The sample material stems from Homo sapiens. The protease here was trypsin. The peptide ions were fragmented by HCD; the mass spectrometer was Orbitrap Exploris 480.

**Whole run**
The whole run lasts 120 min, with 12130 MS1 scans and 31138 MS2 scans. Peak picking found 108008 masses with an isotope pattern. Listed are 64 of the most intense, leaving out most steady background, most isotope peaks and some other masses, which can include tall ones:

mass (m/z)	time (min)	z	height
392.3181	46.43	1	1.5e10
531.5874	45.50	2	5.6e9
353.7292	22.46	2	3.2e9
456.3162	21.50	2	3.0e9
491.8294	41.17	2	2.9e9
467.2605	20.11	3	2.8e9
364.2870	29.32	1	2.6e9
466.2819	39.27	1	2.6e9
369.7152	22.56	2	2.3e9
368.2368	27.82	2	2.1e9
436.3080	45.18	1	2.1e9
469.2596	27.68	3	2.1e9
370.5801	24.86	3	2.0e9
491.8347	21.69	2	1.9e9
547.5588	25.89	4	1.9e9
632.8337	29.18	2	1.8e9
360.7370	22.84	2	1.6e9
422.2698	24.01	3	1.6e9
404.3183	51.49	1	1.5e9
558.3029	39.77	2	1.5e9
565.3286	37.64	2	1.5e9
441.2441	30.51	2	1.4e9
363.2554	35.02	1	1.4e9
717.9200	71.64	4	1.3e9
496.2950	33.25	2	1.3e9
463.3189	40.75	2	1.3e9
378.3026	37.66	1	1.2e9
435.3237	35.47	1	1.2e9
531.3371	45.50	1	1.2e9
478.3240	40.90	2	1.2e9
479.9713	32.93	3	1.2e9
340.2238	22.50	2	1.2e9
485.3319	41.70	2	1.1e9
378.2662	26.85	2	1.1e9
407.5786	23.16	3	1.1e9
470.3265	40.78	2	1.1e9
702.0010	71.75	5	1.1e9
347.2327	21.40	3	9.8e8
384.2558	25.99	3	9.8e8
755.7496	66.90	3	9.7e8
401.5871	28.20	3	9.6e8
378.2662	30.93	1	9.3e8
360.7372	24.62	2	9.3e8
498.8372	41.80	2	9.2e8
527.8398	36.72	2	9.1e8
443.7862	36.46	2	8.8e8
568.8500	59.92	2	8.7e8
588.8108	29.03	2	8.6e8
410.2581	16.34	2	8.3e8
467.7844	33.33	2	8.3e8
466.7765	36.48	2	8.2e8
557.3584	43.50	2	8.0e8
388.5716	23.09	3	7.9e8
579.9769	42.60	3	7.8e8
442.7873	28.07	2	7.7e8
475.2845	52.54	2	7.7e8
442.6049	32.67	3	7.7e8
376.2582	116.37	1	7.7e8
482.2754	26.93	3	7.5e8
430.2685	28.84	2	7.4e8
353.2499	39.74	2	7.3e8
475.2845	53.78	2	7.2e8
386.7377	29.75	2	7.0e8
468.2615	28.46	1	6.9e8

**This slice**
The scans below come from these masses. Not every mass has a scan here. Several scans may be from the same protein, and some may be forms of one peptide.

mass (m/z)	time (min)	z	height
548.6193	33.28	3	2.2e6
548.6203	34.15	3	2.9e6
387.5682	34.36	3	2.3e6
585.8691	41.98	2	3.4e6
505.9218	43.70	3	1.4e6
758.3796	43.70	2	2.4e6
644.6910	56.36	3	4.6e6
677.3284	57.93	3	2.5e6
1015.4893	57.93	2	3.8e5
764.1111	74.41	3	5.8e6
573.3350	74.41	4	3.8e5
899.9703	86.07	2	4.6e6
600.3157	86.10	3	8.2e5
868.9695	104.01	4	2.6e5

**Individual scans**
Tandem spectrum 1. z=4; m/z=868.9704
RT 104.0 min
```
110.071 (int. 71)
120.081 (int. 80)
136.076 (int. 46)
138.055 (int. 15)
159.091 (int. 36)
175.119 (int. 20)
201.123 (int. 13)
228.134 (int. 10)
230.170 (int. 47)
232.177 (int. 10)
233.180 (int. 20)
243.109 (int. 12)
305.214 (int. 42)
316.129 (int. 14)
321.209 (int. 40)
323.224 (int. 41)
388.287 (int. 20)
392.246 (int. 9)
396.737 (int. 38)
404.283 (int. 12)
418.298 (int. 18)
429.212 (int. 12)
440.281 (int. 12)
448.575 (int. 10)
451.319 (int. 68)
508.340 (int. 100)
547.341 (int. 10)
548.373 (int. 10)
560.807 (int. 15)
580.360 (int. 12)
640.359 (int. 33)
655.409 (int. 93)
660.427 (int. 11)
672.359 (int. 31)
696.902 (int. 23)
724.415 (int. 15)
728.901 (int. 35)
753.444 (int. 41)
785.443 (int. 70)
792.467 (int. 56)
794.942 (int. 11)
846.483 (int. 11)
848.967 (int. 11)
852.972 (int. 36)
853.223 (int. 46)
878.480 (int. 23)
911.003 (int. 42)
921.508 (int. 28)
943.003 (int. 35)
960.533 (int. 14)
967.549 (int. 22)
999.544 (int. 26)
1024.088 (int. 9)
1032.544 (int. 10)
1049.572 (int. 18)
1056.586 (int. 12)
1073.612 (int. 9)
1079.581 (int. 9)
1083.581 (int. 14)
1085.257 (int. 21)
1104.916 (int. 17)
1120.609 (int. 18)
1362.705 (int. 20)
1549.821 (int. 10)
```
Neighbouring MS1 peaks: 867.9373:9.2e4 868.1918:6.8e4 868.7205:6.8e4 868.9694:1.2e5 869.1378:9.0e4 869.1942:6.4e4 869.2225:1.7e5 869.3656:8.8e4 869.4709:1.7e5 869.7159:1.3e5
Plausible peptides: {"[TMTpro]-SM[Oxidation]GGK[TMTpro]ED[Methyl]LIWELLNQAQEHFGK[TMTpro]": 0.45, "[TMTpro]-SM[Oxidation]GGK[TMTpro]E[Methyl]DLIWELLNQAQEHFGK[TMTpro]": 0.40}
The fragments leave the site open.
Protein: Serotransferrin (TF, P02787)
Interpreted peaks (best match): 110.071 is H immonium; 120.081 is F immonium; 159.091 is W immonium; 228.134 is int. LN; 243.109 is int. NQ; 305.214 is intact tag; 316.129 is int. WE; 392.246 is b1+; 396.737 is y4++; 429.212 is int. IWE; 451.319 is y1+; 508.340 is y2+; 560.807 is y7++; 655.409 is y3+; 672.359 is b7++; 728.901 is b8++; 785.443 is b9++; 792.467 is y4+; 794.942 is y11++; 852.972 is p-CH4SO++++; 853.223 is p-CH4SO++++ iso1; 878.480 is b10++; 921.508 is y5+; 943.003 is b11++; 999.544 is b12++; 1032.544 is y6-NH3+; 1049.572 is y6+; 1056.586 is y15-H2O++; 1120.609 is y7+; 1362.705 is y9+

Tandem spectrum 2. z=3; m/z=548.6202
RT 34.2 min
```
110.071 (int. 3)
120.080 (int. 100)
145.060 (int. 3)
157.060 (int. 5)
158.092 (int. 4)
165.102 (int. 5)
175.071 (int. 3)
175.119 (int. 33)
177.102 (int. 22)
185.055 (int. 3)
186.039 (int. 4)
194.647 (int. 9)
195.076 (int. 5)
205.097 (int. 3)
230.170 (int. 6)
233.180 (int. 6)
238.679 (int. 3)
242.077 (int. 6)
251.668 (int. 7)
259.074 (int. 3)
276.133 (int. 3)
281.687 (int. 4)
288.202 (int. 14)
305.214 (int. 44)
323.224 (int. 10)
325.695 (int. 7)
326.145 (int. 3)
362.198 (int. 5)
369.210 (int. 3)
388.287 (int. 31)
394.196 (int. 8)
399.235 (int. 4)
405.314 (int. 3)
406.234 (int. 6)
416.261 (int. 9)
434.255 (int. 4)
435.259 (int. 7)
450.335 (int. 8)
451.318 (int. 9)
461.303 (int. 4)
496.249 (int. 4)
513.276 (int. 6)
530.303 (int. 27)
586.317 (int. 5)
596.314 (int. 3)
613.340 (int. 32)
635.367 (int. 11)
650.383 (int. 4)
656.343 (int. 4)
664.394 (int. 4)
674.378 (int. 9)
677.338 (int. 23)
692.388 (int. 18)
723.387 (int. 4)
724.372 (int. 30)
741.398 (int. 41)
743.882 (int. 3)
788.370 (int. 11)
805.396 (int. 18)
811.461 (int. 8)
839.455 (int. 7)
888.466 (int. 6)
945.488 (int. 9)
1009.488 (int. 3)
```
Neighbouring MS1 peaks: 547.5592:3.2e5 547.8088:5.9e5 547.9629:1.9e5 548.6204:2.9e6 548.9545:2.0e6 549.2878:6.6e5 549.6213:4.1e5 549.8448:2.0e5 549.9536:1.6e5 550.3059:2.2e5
Plausible peptides: {"K[TMTpro]DSGFQM[Oxidation]NQLR": 0.55, "[TMTpro]-KDSGFQM[Oxidation]NQLR": 0.45}
The fragments leave the site open.
Protein: Serotransferrin (TF, P02787)
Interpreted peaks (best match): 120.080 is F immonium; 145.060 is int. SG; 158.092 is y1-NH3+; 175.119 is y1+; 177.102 is int. GF-CO; 205.097 is int. GF; 276.133 is int. FQ; 288.202 is y2+; 305.214 is intact tag; 399.235 is y3-NH3+; 405.314 is a1+; 416.261 is y3+; 513.276 is y4-NH3+; 530.303 is y4+; 613.340 is y5-CH4SO+; 635.367 is b3+; 664.394 is a4+; 674.378 is b4-H2O+; 677.338 is y5+; 692.388 is b4+; 741.398 is y6-CH4SO+; 788.370 is y6-NH3+; 805.396 is y6+; 811.461 is a5+; 839.455 is b5+; 888.466 is y7-CH4SO+; 945.488 is y8-CH4SO+; 1009.488 is y8+

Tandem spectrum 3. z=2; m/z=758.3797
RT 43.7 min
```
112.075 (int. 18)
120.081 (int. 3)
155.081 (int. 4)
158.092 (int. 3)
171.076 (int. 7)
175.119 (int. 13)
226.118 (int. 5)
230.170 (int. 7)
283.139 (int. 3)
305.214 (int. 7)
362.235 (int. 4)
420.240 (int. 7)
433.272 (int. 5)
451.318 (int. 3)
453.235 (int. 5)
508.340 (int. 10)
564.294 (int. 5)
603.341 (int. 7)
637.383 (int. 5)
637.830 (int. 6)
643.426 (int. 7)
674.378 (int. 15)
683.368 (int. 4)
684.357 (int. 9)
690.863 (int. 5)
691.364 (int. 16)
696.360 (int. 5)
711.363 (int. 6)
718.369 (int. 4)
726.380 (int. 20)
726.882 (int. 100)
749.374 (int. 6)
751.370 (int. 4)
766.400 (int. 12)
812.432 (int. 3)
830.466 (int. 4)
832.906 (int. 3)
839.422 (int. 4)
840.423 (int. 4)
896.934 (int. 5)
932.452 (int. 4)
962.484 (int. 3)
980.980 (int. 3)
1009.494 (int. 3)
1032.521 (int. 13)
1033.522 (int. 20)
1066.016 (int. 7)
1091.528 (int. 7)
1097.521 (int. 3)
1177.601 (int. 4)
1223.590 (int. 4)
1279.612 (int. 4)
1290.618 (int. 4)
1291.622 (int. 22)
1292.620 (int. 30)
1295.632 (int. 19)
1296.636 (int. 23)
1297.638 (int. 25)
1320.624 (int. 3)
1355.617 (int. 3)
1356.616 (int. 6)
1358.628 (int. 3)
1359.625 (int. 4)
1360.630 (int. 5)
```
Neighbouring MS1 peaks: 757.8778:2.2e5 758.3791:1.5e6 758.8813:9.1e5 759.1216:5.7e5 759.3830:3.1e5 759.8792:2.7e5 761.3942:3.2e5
Plausible peptides: {"[TMTpro]-DSGFQM[Oxidation]NQLR": 0.90}
Protein: Serotransferrin (TF, P02787)
Interpreted peaks: 120.081 is F immonium; 158.092 is y1-NH3+; 175.119 is y1+; 305.214 is intact tag; 420.240 is b1+; 564.294 is b3+; 683.368 is a4+; 711.363 is b4+; 726.380 is p-CH4SO++; 749.374 is p-H2O++; 839.422 is b5+; 840.423 is b5+ iso1; 1009.494 is y8+; 1032.521 is y9-CH4SO+

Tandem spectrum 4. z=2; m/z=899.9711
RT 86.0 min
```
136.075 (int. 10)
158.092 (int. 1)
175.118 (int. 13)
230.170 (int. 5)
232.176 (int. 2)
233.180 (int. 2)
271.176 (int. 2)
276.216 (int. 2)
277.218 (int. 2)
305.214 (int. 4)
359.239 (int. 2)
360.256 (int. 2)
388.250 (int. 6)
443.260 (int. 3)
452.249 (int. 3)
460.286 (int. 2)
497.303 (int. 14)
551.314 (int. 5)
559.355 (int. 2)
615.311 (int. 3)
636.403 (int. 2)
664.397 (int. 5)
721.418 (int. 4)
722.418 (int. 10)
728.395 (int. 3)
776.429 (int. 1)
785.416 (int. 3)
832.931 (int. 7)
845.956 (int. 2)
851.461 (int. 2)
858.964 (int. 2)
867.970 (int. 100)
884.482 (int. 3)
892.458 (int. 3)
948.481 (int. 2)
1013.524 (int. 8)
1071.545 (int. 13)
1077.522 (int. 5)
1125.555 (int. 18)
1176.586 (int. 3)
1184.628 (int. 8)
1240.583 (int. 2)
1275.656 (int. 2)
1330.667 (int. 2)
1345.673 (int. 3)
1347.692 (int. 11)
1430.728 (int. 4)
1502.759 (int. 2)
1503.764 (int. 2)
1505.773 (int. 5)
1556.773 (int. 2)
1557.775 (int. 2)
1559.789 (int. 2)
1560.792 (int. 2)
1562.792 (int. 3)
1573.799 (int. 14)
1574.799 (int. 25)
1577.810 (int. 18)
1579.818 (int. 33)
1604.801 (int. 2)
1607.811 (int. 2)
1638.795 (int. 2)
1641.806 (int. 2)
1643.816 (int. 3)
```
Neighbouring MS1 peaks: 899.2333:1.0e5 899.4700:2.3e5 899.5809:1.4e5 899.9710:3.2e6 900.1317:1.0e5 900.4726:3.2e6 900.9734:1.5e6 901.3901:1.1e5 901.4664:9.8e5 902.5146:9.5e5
Plausible peptides: {"[TMTpro]-M[Oxidation]YLGYEYVTAIR": 0.99}
Protein: Serotransferrin (TF, P02787)
Interpreted peaks: 136.075 is Y immonium; 158.092 is y1-NH3+; 175.118 is y1+; 271.176 is y2-NH3+; 305.214 is intact tag; 359.239 is y3+; 443.260 is y4-NH3+; 452.249 is b1+; 460.286 is y4+; 551.314 is b2-CH4SO+; 559.355 is y5+; 615.311 is b2+; 664.397 is b3-CH4SO+; 721.418 is b4-CH4SO+; 722.418 is y6+; 728.395 is b3+; 785.416 is b4+; 851.461 is y7+; 867.970 is p-CH4SO++; 884.482 is b5-CH4SO+; 948.481 is b5+; 1013.524 is b6-CH4SO+; 1071.545 is y9+; 1077.522 is b6+; 1176.586 is b7-CH4SO+; 1184.628 is y10+; 1240.583 is b7+; 1275.656 is b8-CH4SO+; 1330.667 is y11-NH3+; 1347.692 is y11+

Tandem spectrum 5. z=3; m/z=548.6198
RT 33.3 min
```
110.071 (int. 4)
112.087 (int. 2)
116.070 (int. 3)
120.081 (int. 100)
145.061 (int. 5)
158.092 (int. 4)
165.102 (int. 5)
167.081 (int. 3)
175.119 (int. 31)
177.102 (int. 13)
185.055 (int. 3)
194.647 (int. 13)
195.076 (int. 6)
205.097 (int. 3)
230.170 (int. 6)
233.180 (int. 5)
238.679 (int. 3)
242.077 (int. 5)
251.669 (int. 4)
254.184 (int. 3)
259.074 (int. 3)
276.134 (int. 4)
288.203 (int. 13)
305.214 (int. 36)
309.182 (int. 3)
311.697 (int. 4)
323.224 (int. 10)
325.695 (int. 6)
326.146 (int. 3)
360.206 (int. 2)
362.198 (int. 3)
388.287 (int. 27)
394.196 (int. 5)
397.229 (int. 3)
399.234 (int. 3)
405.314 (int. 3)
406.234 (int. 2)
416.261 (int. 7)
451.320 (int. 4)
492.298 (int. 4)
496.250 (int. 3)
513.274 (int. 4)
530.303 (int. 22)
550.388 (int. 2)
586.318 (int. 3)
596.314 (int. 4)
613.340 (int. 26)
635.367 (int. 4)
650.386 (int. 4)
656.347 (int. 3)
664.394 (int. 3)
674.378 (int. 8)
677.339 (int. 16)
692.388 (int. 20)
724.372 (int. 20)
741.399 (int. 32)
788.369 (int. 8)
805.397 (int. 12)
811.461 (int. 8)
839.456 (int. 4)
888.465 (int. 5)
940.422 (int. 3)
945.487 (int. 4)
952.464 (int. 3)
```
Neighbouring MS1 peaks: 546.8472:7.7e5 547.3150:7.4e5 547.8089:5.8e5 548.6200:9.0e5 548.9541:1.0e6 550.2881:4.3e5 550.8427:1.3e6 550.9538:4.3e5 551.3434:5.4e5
Compared with scan 3, this peptide measures about 128.09 Da heavier. Shared peaks include that scan's y1+. Shifted by that mass: scan 3's b3+ to 692.388 (b4+ here), b4+ to 839.456 (b5+ here).
Plausible peptides: {"[TMTpro]-KDSGFQM[Oxidation]NQLR": 0.65, "K[TMTpro]DSGFQM[Oxidation]NQLR": 0.35}
The fragments leave the site open.
Protein: Serotransferrin (TF, P02787)
Interpreted peaks (best match): 112.087 is R-NH3 immonium; 120.081 is F immonium; 145.061 is int. SG; 158.092 is y1-NH3+; 175.119 is y1+; 177.102 is int. GF-CO; 205.097 is int. GF; 276.134 is int. FQ; 288.203 is y2+; 305.214 is intact tag; 309.182 is b3-H2O++; 399.234 is y3-NH3+; 405.314 is a1+; 416.261 is y3+; 513.274 is y4-NH3+; 530.303 is y4+; 613.340 is y5-CH4SO+; 635.367 is b3+; 664.394 is a4+; 674.378 is b4-H2O+; 677.339 is y5+; 692.388 is b4+; 741.399 is y6-CH4SO+; 788.369 is y6-NH3+; 805.397 is y6+; 811.461 is a5+; 839.456 is b5+; 888.465 is y7-CH4SO+; 945.487 is y8-CH4SO+; 952.464 is y7+

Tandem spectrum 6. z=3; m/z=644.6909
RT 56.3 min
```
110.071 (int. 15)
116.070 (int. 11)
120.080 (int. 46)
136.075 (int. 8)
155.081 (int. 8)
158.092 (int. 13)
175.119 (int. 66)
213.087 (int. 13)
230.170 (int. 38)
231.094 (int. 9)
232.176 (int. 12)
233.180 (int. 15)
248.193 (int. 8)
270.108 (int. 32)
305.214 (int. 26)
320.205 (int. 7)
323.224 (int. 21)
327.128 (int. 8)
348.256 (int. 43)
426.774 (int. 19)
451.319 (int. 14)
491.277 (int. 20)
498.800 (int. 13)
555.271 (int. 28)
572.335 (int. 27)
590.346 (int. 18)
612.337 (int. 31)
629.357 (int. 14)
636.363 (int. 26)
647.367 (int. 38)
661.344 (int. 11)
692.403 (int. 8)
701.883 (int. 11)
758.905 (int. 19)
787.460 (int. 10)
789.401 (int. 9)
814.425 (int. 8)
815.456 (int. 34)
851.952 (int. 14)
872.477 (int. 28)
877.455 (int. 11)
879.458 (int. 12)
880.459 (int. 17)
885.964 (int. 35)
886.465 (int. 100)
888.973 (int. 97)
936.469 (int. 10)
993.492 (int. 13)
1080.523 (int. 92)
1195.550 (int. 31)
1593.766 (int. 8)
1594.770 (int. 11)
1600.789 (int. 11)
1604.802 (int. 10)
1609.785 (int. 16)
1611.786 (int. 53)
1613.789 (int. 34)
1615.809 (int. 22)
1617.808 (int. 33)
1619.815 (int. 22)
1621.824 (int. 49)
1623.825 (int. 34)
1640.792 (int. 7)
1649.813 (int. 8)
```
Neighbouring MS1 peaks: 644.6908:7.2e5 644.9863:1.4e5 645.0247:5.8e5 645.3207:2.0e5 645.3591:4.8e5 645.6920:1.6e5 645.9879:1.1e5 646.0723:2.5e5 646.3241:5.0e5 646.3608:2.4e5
Plausible peptides: {"[TMTpro]-K[TMTpro]DSGFQMNQLR": 0.99}
Protein: Serotransferrin (TF, P02787)
Interpreted peaks: 120.080 is F immonium; 158.092 is y1-NH3+; 175.119 is y1+; 305.214 is intact tag; 426.774 is b2++; 498.800 is b4++; 572.335 is b5++; 636.363 is b6++; 661.344 is y5+; 701.883 is b7++; 758.905 is b8++; 789.401 is y6+; 814.425 is b9-NH3++; 936.469 is y7+; 993.492 is y8+; 1080.523 is y9+; 1195.550 is y10+

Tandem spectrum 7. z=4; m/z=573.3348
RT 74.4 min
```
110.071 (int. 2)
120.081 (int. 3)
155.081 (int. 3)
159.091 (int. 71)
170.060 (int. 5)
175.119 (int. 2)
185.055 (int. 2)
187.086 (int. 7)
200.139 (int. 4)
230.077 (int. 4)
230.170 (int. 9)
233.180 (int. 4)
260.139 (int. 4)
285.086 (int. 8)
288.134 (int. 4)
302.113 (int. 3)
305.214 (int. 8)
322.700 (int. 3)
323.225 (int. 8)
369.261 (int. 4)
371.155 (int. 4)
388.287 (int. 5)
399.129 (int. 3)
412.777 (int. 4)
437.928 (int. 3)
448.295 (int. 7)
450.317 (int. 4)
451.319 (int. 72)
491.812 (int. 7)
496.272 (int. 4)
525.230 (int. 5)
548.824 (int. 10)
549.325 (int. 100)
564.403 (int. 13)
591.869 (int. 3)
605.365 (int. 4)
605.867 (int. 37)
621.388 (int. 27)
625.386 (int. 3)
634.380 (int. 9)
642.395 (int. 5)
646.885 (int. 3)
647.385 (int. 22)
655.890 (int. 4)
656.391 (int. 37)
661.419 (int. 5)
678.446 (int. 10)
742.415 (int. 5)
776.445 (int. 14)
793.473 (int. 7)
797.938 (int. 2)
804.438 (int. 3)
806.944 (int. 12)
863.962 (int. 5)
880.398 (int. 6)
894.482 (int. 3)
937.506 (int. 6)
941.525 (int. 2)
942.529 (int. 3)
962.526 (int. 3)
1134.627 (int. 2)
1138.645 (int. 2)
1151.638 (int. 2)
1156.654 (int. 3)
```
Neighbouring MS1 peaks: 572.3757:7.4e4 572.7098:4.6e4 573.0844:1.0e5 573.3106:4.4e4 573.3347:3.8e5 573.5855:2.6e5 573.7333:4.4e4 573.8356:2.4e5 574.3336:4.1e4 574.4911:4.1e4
Plausible peptides: {"[TMTpro]-K[TMTpro]SASDLTWDNLK[TMTpro]": 0.99}
Protein: Serotransferrin (TF, P02787)
Interpreted peaks: 159.091 is W immonium; 230.077 is int. DN; 260.139 is int. TW-CO; 288.134 is int. TW; 302.113 is int. WD; 305.214 is intact tag; 369.261 is b1++; 412.777 is b2++; 448.295 is b3++; 451.319 is y1+; 491.812 is b4++; 549.325 is b5++; 564.403 is y2+; 605.867 is b6++; 647.385 is b7-H2O++; 656.391 is b7++; 661.419 is y3-NH3+; 678.446 is y3+; 776.445 is y4-NH3+; 793.473 is y4+; 797.938 is b9-H2O++; 806.944 is b9++; 863.962 is b10++; 962.526 is y5-NH3+

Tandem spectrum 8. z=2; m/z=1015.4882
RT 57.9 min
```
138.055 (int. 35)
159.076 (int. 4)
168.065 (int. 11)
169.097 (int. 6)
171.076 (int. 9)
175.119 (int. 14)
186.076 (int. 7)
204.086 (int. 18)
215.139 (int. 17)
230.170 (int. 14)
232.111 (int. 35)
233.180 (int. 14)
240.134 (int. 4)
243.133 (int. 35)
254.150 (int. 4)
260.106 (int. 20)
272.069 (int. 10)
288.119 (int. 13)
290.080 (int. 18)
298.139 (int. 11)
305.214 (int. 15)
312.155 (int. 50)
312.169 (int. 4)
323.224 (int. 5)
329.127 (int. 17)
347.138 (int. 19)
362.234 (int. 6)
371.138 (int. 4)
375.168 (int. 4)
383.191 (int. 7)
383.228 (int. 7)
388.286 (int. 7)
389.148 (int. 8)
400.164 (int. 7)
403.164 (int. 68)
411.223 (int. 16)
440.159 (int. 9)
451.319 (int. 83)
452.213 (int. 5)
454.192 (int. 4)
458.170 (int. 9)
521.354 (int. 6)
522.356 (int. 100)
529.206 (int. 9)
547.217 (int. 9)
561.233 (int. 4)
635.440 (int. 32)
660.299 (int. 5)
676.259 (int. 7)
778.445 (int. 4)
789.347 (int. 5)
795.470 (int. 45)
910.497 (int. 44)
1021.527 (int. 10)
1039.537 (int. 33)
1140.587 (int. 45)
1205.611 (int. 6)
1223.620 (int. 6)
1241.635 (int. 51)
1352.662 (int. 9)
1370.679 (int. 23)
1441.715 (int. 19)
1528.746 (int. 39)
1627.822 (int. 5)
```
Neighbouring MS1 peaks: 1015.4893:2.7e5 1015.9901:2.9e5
Plausible peptides: {"IEC[Carbamidomethyl]VSAETTEDC[Carbamidomethyl]IAK[TMTpro]": 0.99}
Protein: Serotransferrin (TF, P02787)
Interpreted peaks: 159.076 is int. SA; 215.139 is a2+; 232.111 is int. C[Carbamidomethyl]V-CO; 243.133 is b2+; 260.106 is int. C[Carbamidomethyl]V; 272.069 is int. EC[Carbamidomethyl]-H2O; 288.119 is int. SAE; 290.080 is int. EC[Carbamidomethyl]; 305.214 is intact tag; 329.127 is int. C[Carbamidomethyl]VS-H2O; 347.138 is int. C[Carbamidomethyl]VS; 371.138 is int. EC[Carbamidomethyl]V-H2O; 375.168 is a3+; 389.148 is int. EC[Carbamidomethyl]V; 403.164 is b3+; 451.319 is y1+; 522.356 is y2+; 635.440 is y3+; 660.299 is b6+; 778.445 is y4-NH3+; 789.347 is b7+; 795.470 is y4+; 910.497 is y5+; 1021.527 is y6-H2O+; 1039.537 is y6+; 1140.587 is y7+; 1223.620 is y8-H2O+; 1241.635 is y8+; 1352.662 is y9-H2O+; 1370.679 is y9+; 1441.715 is y10+; 1528.746 is y11+; 1627.822 is y12+

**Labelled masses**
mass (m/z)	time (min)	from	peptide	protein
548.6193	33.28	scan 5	[TMTpro]-KDSGFQM[Oxidation]NQLR (site uncertain)	TF
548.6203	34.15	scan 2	K[TMTpro]DSGFQM[Oxidation]NQLR (site uncertain)	TF
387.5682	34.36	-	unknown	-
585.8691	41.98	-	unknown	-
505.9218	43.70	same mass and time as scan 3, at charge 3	[TMTpro]-DSGFQM[Oxidation]NQLR	TF
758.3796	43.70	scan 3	[TMTpro]-DSGFQM[Oxidation]NQLR	TF
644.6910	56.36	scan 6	[TMTpro]-K[TMTpro]DSGFQMNQLR	TF
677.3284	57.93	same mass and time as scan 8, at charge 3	IEC[Carbamidomethyl]VSAETTEDC[Carbamidomethyl]IAK[TMTpro]	TF
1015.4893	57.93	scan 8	IEC[Carbamidomethyl]VSAETTEDC[Carbamidomethyl]IAK[TMTpro]	TF
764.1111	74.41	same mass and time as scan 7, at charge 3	[TMTpro]-K[TMTpro]SASDLTWDNLK[TMTpro]	TF
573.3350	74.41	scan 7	[TMTpro]-K[TMTpro]SASDLTWDNLK[TMTpro]	TF
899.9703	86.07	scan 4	[TMTpro]-M[Oxidation]YLGYEYVTAIR	TF
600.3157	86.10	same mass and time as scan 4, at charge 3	[TMTpro]-M[Oxidation]YLGYEYVTAIR	TF
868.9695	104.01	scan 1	[TMTpro]-SM[Oxidation]GGK[TMTpro]ED[Methyl]LIWELLNQAQEHFGK[TMTpro] (site uncertain)	TF

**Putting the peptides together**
- Scans 1, 2, 3, 4, 5, 6, 7 and 8: 6 peptides of Serotransferrin (TF, P02787). These scans cover residues 122-132, 274-295, 332-343, 385-399 and 453-464 of its 698 residues.